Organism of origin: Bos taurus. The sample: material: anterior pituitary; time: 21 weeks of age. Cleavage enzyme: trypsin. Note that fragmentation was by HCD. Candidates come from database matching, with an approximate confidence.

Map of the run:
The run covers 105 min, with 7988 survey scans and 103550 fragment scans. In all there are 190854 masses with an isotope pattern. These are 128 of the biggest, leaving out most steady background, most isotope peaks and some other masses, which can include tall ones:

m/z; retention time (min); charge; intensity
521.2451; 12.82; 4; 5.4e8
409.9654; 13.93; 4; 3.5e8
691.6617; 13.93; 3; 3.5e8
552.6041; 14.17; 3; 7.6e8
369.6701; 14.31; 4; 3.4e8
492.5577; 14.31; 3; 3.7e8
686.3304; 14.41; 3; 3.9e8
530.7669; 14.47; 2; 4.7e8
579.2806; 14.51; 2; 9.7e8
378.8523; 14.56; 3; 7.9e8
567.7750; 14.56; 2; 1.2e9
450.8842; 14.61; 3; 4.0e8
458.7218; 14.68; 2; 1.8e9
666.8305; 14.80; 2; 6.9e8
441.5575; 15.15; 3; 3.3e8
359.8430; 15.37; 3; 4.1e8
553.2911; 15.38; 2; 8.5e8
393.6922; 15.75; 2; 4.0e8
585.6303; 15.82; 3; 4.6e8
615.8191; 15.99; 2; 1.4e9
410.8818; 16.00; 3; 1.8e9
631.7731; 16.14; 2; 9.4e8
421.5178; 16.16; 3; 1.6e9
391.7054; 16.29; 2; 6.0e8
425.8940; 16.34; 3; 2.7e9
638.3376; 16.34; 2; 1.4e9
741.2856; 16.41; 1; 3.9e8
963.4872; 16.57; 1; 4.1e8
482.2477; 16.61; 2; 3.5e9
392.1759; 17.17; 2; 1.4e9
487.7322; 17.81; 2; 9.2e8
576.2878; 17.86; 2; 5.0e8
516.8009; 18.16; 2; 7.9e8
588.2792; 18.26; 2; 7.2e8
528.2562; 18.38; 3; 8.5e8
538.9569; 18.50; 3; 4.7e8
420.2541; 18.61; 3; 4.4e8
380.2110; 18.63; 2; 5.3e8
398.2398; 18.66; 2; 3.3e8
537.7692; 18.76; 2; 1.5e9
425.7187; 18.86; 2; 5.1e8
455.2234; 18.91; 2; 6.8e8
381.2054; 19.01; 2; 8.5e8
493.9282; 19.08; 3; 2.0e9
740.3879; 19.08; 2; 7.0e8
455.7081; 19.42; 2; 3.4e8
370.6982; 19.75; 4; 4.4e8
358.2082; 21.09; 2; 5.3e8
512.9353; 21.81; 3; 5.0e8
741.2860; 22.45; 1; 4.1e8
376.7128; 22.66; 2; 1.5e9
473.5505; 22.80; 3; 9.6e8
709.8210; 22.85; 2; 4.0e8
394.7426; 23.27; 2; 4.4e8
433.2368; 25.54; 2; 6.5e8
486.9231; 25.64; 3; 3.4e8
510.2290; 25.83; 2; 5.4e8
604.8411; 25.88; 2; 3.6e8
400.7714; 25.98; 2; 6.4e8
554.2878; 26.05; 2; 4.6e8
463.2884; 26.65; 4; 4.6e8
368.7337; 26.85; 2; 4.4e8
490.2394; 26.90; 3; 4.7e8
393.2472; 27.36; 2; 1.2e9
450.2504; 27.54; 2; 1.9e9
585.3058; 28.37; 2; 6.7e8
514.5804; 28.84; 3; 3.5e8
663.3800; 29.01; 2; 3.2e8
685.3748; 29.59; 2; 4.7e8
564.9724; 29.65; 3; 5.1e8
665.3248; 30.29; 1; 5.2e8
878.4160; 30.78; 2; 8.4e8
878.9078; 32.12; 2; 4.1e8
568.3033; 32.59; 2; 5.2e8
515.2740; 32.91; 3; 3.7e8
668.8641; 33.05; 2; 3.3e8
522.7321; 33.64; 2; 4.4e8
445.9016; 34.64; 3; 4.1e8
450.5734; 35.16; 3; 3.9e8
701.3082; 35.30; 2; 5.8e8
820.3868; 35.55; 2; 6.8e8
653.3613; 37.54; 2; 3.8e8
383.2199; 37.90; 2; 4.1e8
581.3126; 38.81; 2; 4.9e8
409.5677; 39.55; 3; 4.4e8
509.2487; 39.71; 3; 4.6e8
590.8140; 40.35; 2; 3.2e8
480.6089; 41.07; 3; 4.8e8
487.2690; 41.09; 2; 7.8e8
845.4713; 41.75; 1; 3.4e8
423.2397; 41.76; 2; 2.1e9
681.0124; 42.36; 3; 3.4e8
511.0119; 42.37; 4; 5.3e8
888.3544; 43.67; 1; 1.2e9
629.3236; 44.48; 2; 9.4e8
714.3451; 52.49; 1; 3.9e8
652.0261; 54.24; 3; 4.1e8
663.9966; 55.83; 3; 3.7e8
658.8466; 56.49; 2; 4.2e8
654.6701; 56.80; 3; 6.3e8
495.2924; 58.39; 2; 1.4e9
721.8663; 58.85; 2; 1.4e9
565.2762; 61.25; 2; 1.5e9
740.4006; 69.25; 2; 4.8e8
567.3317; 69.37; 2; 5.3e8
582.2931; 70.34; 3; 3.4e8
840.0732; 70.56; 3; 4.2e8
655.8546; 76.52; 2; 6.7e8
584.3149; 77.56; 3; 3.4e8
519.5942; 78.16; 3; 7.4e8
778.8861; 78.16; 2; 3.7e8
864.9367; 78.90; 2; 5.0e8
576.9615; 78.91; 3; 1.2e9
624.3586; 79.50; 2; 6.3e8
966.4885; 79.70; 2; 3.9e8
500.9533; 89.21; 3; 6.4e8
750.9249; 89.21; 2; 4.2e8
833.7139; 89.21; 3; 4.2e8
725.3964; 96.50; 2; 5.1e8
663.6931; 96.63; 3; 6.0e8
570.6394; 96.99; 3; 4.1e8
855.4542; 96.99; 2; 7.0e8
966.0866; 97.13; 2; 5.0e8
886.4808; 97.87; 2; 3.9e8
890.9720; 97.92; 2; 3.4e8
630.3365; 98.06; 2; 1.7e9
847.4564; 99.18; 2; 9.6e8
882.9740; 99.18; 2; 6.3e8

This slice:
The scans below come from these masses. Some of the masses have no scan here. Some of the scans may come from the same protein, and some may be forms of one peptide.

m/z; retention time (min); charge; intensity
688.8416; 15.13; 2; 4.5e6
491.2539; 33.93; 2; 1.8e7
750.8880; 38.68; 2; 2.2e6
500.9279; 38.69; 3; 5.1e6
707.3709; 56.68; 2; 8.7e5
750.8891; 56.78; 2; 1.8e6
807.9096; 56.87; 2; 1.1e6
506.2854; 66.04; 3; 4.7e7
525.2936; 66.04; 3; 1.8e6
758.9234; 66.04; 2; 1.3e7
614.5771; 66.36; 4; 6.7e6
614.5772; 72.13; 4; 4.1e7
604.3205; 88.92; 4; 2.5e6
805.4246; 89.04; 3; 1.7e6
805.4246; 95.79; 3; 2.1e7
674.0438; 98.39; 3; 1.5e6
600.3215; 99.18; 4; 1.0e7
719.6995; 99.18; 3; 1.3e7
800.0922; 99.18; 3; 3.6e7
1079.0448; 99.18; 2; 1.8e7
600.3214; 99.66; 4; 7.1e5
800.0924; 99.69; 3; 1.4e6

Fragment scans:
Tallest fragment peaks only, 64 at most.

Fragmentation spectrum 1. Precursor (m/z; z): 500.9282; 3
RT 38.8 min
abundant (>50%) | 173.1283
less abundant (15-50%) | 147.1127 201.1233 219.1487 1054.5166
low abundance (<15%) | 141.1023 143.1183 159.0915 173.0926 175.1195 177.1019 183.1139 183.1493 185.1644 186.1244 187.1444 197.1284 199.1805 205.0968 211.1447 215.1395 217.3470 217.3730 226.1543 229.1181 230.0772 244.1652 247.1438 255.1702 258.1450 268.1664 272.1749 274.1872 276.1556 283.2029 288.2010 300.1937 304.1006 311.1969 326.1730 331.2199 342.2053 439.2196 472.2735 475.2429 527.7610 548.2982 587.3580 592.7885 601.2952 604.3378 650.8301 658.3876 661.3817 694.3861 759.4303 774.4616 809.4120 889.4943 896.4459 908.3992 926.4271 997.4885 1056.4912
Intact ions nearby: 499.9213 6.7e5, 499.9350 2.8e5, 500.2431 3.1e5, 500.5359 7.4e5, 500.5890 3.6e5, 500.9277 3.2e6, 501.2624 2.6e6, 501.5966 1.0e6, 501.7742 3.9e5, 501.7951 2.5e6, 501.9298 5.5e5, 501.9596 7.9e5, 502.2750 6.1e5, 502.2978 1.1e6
Candidate sequences:
* SLVFGTSDRVYEK - 99%
Assignments:
- 147.1127: y1+
- 276.1556: y2+
- 439.2196: y3+
- 694.3861: y5+
- 809.4120: y6+
- 896.4459: y7+
- 997.4885: y8+
- 1054.5166: y9+
- 527.7610: y9++
- 601.2952: y10++
- 650.8301: y11++
- 201.1233: b2+
- 300.1937: b3+
- 258.1450: y2-H2O+
- 592.7885: y10-NH3++
- 183.1139: b2-H2O+
- 173.1283: a2+
- 177.1019: internal FG-CO
- 205.0968: internal FG
- 219.1487: internal VF-CO
- 247.1438: internal VF

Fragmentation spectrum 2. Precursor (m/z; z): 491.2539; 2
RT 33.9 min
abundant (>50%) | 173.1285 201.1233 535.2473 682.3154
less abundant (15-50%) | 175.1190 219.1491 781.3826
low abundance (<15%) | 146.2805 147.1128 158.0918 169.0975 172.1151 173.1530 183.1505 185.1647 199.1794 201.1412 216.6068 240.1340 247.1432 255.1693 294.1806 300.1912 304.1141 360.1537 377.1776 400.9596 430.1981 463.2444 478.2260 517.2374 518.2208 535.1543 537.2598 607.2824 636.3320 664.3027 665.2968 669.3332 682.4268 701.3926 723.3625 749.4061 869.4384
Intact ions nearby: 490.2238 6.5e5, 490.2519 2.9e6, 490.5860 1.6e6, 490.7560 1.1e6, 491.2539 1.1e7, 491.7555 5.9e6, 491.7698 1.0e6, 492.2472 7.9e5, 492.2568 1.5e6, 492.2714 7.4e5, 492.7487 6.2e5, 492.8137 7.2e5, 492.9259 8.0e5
Relative to scan 1, this peptide measures about 519.27 Da lighter. The peaks in common include that scan's b2+ and b3+. Shifted by that mass: that scan's y5+ to 175.1190 (y1+ here), y7+ to 377.1776 (y3+ here), y8+ to 478.2260 (y4+ here), y9+ to 535.2473 (y5+ here).
Candidate sequences:
* SLVFGTSDR - 99%
Assignments:
- 175.1190: y1+
- 377.1776: y3+
- 478.2260: y4+
- 535.2473: y5+
- 682.3154: y6+
- 781.3826: y7+
- 201.1233: b2+
- 300.1912: b3+
- 158.0918: y1-NH3+
- 360.1537: y3-NH3+
- 517.2374: y5-H2O+
- 518.2208: y5-NH3+
- 664.3027: y6-H2O+
- 173.1285: a2+
- 219.1491: internal VF-CO
- 247.1432: internal VF
- 304.1141: internal TSD

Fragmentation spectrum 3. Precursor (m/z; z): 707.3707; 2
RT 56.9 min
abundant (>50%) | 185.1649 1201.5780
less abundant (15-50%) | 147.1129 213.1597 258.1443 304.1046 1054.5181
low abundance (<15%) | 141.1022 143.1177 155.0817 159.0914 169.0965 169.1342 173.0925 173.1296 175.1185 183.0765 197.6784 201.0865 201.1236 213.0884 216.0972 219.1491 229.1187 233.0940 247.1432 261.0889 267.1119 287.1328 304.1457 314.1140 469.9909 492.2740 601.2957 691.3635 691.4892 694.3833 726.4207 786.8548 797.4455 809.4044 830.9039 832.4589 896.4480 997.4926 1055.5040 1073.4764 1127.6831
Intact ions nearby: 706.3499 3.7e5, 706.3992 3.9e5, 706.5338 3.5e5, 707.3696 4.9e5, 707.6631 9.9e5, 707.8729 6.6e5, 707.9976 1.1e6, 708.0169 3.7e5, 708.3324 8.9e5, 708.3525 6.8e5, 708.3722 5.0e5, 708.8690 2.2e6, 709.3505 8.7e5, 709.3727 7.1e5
Relative to scan 1, this peptide measures about 87.04 Da lighter. Shared peaks include that scan's y1+, y5+, y7+, y8+, y9+ and y10++. Moved by the same mass: that scan's b3+ to 213.1597 (b2+ here).
Candidate sequences:
* LVFGTSDRVYEK - 99%
Assignments:
- 147.1129: y1+
- 694.3833: y5+
- 896.4480: y7+
- 997.4926: y8+
- 1054.5181: y9+
- 1201.5780: y10+
- 601.2957: y10++
- 213.1597: b2+
- 258.1443: y2-H2O+
- 185.1649: a2+
- 219.1491: internal VF-CO
- 247.1432: internal VF

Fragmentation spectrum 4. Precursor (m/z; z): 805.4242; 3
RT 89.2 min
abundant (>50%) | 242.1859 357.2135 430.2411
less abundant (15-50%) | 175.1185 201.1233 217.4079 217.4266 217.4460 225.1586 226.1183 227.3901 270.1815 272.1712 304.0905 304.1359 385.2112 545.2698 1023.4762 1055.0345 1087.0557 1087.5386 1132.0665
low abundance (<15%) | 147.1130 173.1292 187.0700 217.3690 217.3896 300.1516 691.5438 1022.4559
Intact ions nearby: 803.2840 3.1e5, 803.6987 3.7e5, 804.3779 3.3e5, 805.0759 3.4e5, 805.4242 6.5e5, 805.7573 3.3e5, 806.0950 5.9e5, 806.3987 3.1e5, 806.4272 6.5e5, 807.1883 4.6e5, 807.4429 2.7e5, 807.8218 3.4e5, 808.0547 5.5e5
Candidate sequences:
* LKDLEEGILALM[Oxidation]RELEDGTPR - 90%
Assignments:
- 175.1185: y1+
- 272.1712: y2+
- 430.2411: y4+
- 545.2698: y5+
- 1087.0557: y19++
- 242.1859: b2+
- 357.2135: b3+
- 225.1586: b2-NH3+
- 187.0700: internal EG

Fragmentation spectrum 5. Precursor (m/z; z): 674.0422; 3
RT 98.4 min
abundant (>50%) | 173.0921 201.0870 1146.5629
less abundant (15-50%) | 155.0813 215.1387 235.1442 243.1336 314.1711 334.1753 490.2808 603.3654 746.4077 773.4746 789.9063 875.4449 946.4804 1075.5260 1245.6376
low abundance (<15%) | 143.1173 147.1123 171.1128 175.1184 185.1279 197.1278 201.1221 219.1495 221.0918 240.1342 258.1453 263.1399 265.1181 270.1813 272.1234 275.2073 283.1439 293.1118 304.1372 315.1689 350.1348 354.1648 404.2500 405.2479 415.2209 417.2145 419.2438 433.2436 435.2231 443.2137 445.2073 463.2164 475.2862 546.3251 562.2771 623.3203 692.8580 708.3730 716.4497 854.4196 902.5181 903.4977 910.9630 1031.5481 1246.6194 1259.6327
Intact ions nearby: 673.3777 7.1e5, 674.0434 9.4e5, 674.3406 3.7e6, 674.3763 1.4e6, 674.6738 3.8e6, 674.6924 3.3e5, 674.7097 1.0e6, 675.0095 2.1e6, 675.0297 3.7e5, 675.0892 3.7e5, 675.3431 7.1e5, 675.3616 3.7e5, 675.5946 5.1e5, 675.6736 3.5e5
Candidate sequences:
* VYEKLKDLEEGILALMR - 99%
Assignments:
- 175.1184: y1+
- 419.2438: y3+
- 490.2808: y4+
- 603.3654: y5+
- 716.4497: y6+
- 773.4746: y7+
- 902.5181: y8+
- 1031.5481: y9+
- 263.1399: b2+
- 235.1442: a2+
Probable second peptide in the scan: AELEYGLVAEAEAEAAEKK [z=3] - y1+ 147.1123, b2+ 201.0870, y2+ 275.2073, b3+ 314.1711, y3+ 404.2500, b4+ 443.2137, y4+ 475.2862, y5+ 546.3251, y7+ 746.4077, y8+ 875.4449, y9+ 946.4804, b10+ 1075.5260, b11+ 1146.5629, y12+ 1245.6376

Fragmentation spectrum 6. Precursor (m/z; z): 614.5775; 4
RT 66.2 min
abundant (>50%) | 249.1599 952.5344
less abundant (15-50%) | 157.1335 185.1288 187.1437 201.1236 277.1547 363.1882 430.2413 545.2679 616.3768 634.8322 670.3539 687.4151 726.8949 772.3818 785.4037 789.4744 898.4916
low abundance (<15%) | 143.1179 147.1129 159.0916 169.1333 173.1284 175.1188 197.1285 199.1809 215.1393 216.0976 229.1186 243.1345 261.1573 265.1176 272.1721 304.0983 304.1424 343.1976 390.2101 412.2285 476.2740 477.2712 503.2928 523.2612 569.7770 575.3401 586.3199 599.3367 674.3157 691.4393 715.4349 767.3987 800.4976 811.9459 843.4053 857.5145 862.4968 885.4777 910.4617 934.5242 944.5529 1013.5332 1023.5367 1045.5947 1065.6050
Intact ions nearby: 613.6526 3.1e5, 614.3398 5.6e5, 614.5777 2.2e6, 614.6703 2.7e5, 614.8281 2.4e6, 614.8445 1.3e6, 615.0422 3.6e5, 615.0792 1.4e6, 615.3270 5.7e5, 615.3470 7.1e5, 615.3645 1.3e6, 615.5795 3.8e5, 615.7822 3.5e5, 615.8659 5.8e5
Candidate sequences: no peptide assigned

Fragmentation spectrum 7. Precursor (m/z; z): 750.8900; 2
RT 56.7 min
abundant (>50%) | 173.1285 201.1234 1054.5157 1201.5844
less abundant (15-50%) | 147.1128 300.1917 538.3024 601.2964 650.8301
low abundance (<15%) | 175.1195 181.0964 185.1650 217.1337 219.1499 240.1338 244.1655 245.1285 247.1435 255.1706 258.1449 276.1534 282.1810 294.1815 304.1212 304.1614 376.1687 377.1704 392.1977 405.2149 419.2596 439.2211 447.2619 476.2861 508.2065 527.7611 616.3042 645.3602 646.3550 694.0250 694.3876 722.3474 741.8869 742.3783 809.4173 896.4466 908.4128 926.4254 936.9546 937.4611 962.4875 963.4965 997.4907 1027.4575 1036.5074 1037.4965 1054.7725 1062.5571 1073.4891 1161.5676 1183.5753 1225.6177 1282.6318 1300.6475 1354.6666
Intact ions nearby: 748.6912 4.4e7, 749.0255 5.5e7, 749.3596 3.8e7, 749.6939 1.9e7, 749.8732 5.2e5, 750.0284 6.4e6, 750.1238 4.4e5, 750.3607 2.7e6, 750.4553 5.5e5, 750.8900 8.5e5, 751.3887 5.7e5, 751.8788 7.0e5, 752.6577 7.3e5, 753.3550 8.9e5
Same neutral mass as scan 1, in a different charge state, but 18 min later. The peaks in common include scan 1's y5+, y6+, y7+, y8+, y9+, y9++, y10++ and y11++.
Candidate sequences:
* SLVFGTSDRVYEK - 99%
Assignments:
- 147.1128: y1+
- 276.1534: y2+
- 439.2211: y3+
- 694.3876: y5+
- 809.4173: y6+
- 405.2149: y6++
- 896.4466: y7+
- 997.4907: y8+
- 1054.5157: y9+
- 527.7611: y9++
- 1201.5844: y10+
- 601.2964: y10++
- 1300.6475: y11+
- 650.8301: y11++
- 201.1234: b2+
- 300.1917: b3+
- 447.2619: b4+
- 963.4965: b9+
- 1062.5571: b10+
- 1225.6177: b11+
- 1354.6666: b12+
- 258.1449: y2-H2O+
- 1036.5074: y9-H2O+
- 1037.4965: y9-NH3+
- 1183.5753: y10-H2O+
- 1282.6318: y11-H2O+
- 282.1810: b3-H2O+
- 173.1285: a2+
- 741.8869: precursor-H2O++
- 742.3783: precursor-NH3++
- 219.1499: internal VF-CO
- 247.1435: internal VF

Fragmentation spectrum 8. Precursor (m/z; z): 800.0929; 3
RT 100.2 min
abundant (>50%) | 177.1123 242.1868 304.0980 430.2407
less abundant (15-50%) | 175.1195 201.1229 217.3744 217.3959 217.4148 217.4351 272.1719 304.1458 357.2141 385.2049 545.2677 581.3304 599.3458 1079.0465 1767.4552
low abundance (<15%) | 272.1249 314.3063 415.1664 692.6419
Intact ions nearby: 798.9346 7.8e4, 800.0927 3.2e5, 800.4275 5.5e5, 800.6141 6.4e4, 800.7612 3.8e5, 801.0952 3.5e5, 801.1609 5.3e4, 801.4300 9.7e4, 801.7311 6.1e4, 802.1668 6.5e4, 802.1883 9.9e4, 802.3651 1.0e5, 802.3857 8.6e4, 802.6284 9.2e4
Compared with scan 4, the neutral mass is about 15.99 Da lighter. The peaks in common include that scan's b2+, b3+, y1+, y2+, y4+ and y5+. Moved by the same mass, divided by the ion's charge: that scan's y19++ to 1079.0465.
Candidate sequences:
* LKDLEEGILALMRELEDGTPR - 90%
Assignments:
- 175.1195: y1+
- 272.1719: y2+
- 430.2407: y4+
- 545.2677: y5+
- 1079.0465: y19++
- 242.1868: b2+
- 357.2141: b3+
- 599.3458: b5+
- 581.3304: b5-H2O+

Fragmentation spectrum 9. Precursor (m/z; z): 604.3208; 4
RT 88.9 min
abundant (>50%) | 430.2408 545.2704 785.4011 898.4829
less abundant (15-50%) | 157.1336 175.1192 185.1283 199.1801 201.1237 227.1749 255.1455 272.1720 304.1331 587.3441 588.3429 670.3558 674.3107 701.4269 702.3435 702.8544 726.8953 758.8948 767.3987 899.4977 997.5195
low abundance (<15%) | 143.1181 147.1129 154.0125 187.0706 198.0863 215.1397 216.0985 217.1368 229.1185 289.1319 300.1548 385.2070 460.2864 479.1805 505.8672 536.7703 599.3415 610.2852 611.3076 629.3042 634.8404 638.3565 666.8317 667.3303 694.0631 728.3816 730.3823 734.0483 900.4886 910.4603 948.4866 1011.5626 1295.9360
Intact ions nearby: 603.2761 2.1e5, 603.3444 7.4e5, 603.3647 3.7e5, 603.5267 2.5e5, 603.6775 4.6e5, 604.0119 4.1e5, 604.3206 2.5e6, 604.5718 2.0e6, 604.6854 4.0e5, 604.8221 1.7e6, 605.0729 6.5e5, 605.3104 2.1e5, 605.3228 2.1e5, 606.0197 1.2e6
Same neutral mass as scan 4, in a different charge state and at about the same time. Recurring here: that scan's y1+, y2+, y4+ and y5+.
Candidate sequences:
* LKDLEEGILALM[Oxidation]RELEDGTPR - 99%
Assignments:
- 175.1192: y1+
- 272.1720: y2+
- 430.2408: y4+
- 545.2704: y5+
- 674.3107: y6+
- 536.7703: y9++
- 610.2852: y10++
- 666.8317: y11++
- 702.3435: y12++
- 758.8948: y13++
- 599.3415: b5+
- 728.3816: b6+
- 785.4011: b7+
- 898.4829: b8+
- 1011.5626: b9+
- 255.1455: y2-NH3+
- 670.3558: y12-CH4SO++
- 726.8953: y13-CH4SO++
- 767.3987: b7-H2O+
- 157.1336: internal LA-CO
- 185.1283: internal LA
- 187.0706: internal EG
- 199.1801: internal IL-CO
- 201.1237: internal DL-CO
- 227.1749: internal IL
- 229.1185: internal DL
- 300.1548: internal EGI
- 667.3303: y11++ iso1

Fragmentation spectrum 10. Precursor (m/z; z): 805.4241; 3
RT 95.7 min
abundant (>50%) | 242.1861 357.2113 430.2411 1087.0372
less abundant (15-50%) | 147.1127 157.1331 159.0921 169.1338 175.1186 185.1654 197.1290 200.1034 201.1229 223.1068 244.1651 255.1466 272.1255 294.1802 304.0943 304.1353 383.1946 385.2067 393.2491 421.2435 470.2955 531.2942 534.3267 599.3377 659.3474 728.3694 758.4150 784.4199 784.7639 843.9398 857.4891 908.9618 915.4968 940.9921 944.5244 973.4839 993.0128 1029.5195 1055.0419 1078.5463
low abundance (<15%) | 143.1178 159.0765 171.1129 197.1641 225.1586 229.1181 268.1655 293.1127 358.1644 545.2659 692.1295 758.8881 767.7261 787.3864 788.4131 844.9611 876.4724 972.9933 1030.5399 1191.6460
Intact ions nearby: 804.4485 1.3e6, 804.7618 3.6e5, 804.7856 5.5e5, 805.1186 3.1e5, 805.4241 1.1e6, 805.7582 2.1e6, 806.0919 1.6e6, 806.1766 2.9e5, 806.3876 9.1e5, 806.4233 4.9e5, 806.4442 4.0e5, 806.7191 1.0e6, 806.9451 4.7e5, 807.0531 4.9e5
Same precursor as scan 4, but 7 min later. Recurring here: scan 4's b2+, b3+, y1+, y4+, y5+ and y19++.
Candidate sequences:
* LKDLEEGILALM[Oxidation]RELEDGTPR - 99%
Assignments:
- 175.1186: y1+
- 430.2411: y4+
- 545.2659: y5+
- 787.3864: y7+
- 758.8881: y13++
- 843.9398: y15++
- 972.9933: y17++
- 1029.5195: y18++
- 1087.0372: y19++
- 767.7261: y20+++
- 242.1861: b2+
- 357.2113: b3+
- 470.2955: b4+
- 599.3377: b5+
- 728.3694: b6+
- 993.0128: b17++
- 255.1466: y2-NH3+
- 940.9921: y17-CH4SO++
- 1055.0419: y19-CH4SO++
- 225.1586: b2-NH3+

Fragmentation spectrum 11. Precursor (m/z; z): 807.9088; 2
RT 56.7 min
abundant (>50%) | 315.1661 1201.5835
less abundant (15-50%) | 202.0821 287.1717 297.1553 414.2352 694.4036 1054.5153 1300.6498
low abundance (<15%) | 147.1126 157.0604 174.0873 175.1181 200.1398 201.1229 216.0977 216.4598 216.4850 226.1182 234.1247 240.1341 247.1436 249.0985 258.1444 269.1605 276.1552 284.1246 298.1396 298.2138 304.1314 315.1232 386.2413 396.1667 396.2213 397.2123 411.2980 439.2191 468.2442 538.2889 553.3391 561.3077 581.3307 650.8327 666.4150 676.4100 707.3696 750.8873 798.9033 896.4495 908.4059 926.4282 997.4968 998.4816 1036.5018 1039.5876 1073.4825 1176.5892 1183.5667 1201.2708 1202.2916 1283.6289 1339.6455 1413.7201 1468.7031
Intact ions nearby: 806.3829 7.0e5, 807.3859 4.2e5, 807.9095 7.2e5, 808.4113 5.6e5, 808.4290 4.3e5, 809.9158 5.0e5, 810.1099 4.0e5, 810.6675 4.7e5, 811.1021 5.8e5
Relative to scan 7, the neutral mass is about 114.04 Da heavier. The peaks in common include that scan's y2+, y3+, y7+, y8+, y9+, y10+, y11+ and y11++. Moved by the same mass: scan 7's b2+ to 315.1661 (b3+ here), b3+ to 414.2352 (b4+ here), b4+ to 561.3077 (b5+ here), b10+ to 1176.5892 (b11+ here), b12+ to 1468.7031 (b13+ here).
Candidate sequences:
* NSLVFGTSDRVYEK - 99%
Assignments:
- 147.1126: y1+
- 276.1552: y2+
- 439.2191: y3+
- 538.2889: y4+
- 896.4495: y7+
- 997.4968: y8+
- 1054.5153: y9+
- 1201.5835: y10+
- 1300.6498: y11+
- 650.8327: y11++
- 1413.7201: y12+
- 707.3696: y12++
- 750.8873: y13++
- 202.0821: b2+
- 315.1661: b3+
- 414.2352: b4+
- 561.3077: b5+
- 1176.5892: b11+
- 1468.7031: b13+
- 258.1444: y2-H2O+
- 1036.5018: y9-H2O+
- 1183.5667: y10-H2O+
- 1283.6289: y11-NH3+
- 297.1553: b3-H2O+
- 298.1396: b3-NH3+
- 396.2213: b4-H2O+
- 397.2123: b4-NH3+
- 174.0873: a2+
- 287.1717: a3+
- 386.2413: a4+
- 798.9033: precursor-H2O++
- 201.1229: internal SL
- 247.1436: internal VF

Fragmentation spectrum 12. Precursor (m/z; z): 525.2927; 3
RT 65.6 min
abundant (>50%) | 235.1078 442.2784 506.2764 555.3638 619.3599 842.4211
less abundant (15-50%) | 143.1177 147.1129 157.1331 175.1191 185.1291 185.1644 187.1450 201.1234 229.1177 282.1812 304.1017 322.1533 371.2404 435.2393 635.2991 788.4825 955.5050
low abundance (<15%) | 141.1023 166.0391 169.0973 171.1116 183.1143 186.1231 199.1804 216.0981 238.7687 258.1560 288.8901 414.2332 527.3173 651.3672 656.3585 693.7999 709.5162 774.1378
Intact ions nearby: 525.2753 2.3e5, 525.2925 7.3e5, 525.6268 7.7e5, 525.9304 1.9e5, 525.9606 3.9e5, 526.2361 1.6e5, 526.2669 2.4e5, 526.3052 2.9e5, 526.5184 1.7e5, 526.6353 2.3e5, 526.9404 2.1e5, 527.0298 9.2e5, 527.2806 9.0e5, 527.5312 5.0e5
Candidate sequences:
* [Carbamidomethyl]-LKDLEEGILALM[Oxidation]R - 70%
* LK[Carbamidomethyl]DLEEGILALM[Oxidation]R - 20%
* anything else - 10%
The doubt is over which residue is modified.
Assignments (first sequence):
- 175.1191: y1+
- 322.1533: y2+
- 435.2393: y3+
- 506.2764: y4+
- 619.3599: y5+
- 171.1116: b1+
- 414.2332: b3+
- 527.3173: b4+
- 656.3585: b5+
- 842.4211: b7+
- 955.5050: b8+
- 258.1560: y2-CH4SO+
- 371.2404: y3-CH4SO+
- 442.2784: y4-CH4SO+
- 555.3638: y5-CH4SO+
- 282.1812: b2-NH3+
- 141.1023: b2-H2O++
- 143.1177: a1+
- 157.1331: internal LA-CO
- 185.1291: internal LA
- 201.1234: internal DL-CO
- 229.1177: internal DL

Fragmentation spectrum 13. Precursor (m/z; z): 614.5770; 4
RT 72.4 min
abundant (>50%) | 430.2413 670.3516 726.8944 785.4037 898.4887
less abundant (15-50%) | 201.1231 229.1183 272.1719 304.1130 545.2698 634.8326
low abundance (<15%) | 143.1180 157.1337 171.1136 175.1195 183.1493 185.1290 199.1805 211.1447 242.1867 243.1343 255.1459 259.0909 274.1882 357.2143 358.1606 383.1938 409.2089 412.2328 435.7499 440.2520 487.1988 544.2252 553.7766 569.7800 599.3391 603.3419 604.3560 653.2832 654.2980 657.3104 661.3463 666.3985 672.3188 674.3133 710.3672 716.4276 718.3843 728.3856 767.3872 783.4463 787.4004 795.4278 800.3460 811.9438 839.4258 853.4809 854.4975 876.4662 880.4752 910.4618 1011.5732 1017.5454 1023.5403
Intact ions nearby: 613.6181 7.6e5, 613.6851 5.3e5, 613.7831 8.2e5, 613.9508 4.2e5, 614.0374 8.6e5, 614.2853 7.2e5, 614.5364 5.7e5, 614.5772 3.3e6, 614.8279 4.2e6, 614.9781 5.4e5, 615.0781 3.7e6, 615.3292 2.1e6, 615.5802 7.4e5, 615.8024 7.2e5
Candidate sequences: no reliable match

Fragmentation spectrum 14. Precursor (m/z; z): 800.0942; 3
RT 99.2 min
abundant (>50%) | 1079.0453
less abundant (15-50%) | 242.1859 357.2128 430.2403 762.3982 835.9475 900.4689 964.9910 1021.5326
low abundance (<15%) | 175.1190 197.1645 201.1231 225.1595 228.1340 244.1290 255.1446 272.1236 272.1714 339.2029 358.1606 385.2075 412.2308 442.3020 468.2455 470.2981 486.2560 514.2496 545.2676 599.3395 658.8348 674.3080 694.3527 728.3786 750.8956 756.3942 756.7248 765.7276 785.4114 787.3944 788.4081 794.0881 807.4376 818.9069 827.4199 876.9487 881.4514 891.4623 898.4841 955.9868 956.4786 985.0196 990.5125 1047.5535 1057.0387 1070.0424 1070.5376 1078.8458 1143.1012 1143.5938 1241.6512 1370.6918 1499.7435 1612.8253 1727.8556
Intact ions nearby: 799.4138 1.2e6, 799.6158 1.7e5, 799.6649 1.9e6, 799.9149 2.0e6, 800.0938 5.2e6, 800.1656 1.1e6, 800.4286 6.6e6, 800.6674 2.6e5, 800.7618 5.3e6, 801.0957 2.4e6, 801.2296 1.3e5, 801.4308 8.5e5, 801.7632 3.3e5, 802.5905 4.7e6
The same precursor as scan 8. The peaks in common include scan 8's b2+, b3+, b5+, y1+, y2+, y4+, y5+ and y19++.
Candidate sequences:
* LKDLEEGILALMRELEDGTPR - 99%
Assignments:
- 175.1190: y1+
- 272.1714: y2+
- 430.2403: y4+
- 545.2676: y5+
- 674.3080: y6+
- 787.3944: y7+
- 658.8348: y11++
- 694.3527: y12++
- 750.8956: y13++
- 807.4376: y14++
- 835.9475: y15++
- 900.4689: y16++
- 964.9910: y17++
- 1021.5326: y18++
- 1079.0453: y19++
- 1143.1012: y20++
- 762.3982: y20+++
- 242.1859: b2+
- 357.2128: b3+
- 470.2981: b4+
- 599.3395: b5+
- 728.3786: b6+
- 898.4841: b8+
- 985.0196: b17++
- 255.1446: y2-NH3+
- 412.2308: y4-H2O+
- 891.4623: y16-H2O++
- 955.9868: y17-H2O++
- 956.4786: y17-NH3++
- 1070.0424: y19-H2O++
- 1070.5376: y19-NH3++
- 225.1595: b2-NH3+
- 339.2029: b3-H2O+
- 442.3020: a4+
- 794.0881: precursor-H2O+++
- 244.1290: internal KD
- 358.1606: internal DLE
- 486.2560: internal KDLE
- 1143.5938: y20++ iso1

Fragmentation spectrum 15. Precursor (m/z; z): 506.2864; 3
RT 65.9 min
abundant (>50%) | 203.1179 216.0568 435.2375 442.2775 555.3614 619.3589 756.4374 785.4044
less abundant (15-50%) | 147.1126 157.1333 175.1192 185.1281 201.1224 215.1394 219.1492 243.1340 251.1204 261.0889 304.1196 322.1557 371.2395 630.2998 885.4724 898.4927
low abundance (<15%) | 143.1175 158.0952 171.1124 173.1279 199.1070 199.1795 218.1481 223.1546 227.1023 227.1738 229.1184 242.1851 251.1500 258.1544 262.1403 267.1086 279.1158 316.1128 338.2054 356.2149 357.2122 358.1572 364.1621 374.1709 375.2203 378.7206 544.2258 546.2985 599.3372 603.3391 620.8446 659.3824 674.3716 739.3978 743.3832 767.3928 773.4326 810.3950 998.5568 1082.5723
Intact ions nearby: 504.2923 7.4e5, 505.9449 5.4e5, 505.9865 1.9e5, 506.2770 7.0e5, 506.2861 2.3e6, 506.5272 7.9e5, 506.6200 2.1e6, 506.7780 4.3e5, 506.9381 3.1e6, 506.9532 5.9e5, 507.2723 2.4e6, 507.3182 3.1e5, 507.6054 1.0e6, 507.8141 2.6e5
Relative to scan 10, the neutral mass is about 897.41 Da lighter. Recurring here: that scan's b2+, b3+, b5+ and y1+.
Candidate sequences:
* LKDLEEGILALM[Oxidation]R - 99%
Assignments:
- 175.1192: y1+
- 322.1557: y2+
- 435.2375: y3+
- 619.3589: y5+
- 242.1851: b2+
- 357.2122: b3+
- 599.3372: b5+
- 785.4044: b7+
- 898.4927: b8+
- 158.0952: y1-NH3+
- 258.1544: y2-CH4SO+
- 371.2395: y3-CH4SO+
- 442.2775: y4-CH4SO+
- 555.3614: y5-CH4SO+
- 767.3928: b7-H2O+
- 316.1128: internal EEG

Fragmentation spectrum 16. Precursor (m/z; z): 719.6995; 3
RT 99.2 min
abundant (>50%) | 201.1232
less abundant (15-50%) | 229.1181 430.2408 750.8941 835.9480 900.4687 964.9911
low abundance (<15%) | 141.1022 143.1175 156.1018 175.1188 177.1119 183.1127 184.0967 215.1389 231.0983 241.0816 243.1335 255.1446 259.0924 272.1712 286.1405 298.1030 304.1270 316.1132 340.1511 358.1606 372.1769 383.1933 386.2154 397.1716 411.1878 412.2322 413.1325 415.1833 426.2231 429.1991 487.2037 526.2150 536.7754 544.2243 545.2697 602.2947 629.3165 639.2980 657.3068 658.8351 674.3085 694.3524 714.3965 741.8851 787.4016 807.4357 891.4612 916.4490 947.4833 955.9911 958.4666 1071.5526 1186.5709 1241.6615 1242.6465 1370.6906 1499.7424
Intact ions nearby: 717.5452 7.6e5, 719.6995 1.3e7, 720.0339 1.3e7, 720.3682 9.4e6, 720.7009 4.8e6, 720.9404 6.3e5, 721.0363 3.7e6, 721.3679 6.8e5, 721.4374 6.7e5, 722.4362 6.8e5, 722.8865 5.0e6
Relative to scan 8, the neutral mass is about 241.18 Da lighter. Shared peaks include that scan's y1+, y2+, y4+ and y5+. Moved by the same mass: that scan's b5+ to 358.1606 (b3+ here).
Candidate sequences:
* DLEEGILALMRELEDGTPR - 99%
Assignments:
- 175.1188: y1+
- 272.1712: y2+
- 430.2408: y4+
- 545.2697: y5+
- 674.3085: y6+
- 787.4016: y7+
- 536.7754: y9++
- 602.2947: y10++
- 658.8351: y11++
- 694.3524: y12++
- 750.8941: y13++
- 807.4357: y14++
- 835.9480: y15++
- 900.4687: y16++
- 964.9911: y17++
- 229.1181: b2+
- 358.1606: b3+
- 487.2037: b4+
- 544.2243: b5+
- 657.3068: b6+
- 1241.6615: b11+
- 1370.6906: b12+
- 255.1446: y2-NH3+
- 412.2322: y4-H2O+
- 741.8851: y13-H2O++
- 891.4612: y16-H2O++
- 955.9911: y17-H2O++
- 340.1511: b3-H2O+
- 526.2150: b5-H2O+
- 639.2980: b6-H2O+
- 201.1232: a2+
- 629.3165: a6+
- 215.1389: internal LE-CO
- 231.0983: internal EE-CO
- 241.0816: internal EE-H2O
- 243.1335: internal LE
- 259.0924: internal EE
- 298.1030: internal EEG-H2O
- 316.1132: internal EEG
- 372.1769: internal LEE
- 415.1833: internal LEDG
- 429.1991: internal LEEG

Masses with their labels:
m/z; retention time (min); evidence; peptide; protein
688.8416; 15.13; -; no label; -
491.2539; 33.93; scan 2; SLVFGTSDR; GH1
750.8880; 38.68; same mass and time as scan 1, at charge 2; SLVFGTSDRVYEK; GH1
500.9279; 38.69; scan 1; SLVFGTSDRVYEK; GH1
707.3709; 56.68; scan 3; LVFGTSDRVYEK; GH1
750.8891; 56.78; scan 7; SLVFGTSDRVYEK; GH1
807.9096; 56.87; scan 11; NSLVFGTSDRVYEK; GH1
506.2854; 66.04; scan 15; LKDLEEGILALM[Oxidation]R; GH1
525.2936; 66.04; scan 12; [Carbamidomethyl]-LKDLEEGILALM[Oxidation]R (site uncertain); GH1
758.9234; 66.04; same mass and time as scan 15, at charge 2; LKDLEEGILALM[Oxidation]R; GH1
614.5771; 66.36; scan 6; no label; -
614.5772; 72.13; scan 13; no label; -
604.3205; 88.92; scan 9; LKDLEEGILALM[Oxidation]RELEDGTPR; GH1
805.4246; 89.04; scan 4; LKDLEEGILALM[Oxidation]RELEDGTPR; GH1
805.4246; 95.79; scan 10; LKDLEEGILALM[Oxidation]RELEDGTPR; GH1
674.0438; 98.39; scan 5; VYEKLKDLEEGILALMR; GH1
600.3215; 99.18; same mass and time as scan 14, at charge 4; LKDLEEGILALMRELEDGTPR; GH1
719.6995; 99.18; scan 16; DLEEGILALMRELEDGTPR; GH1
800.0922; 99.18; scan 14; LKDLEEGILALMRELEDGTPR; GH1
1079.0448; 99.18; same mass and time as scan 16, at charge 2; DLEEGILALMRELEDGTPR; GH1
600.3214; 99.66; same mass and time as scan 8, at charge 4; LKDLEEGILALMRELEDGTPR; GH1
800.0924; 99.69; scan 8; LKDLEEGILALMRELEDGTPR; GH1

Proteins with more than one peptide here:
- Scans 1, 2, 3, 4, 5, 7, 8, 9, 10, 11, 12, 14, 15 and 16: 8 peptides of Somatotropin (GH1, P01246). These scans cover residues 125-159 of its 217 residues.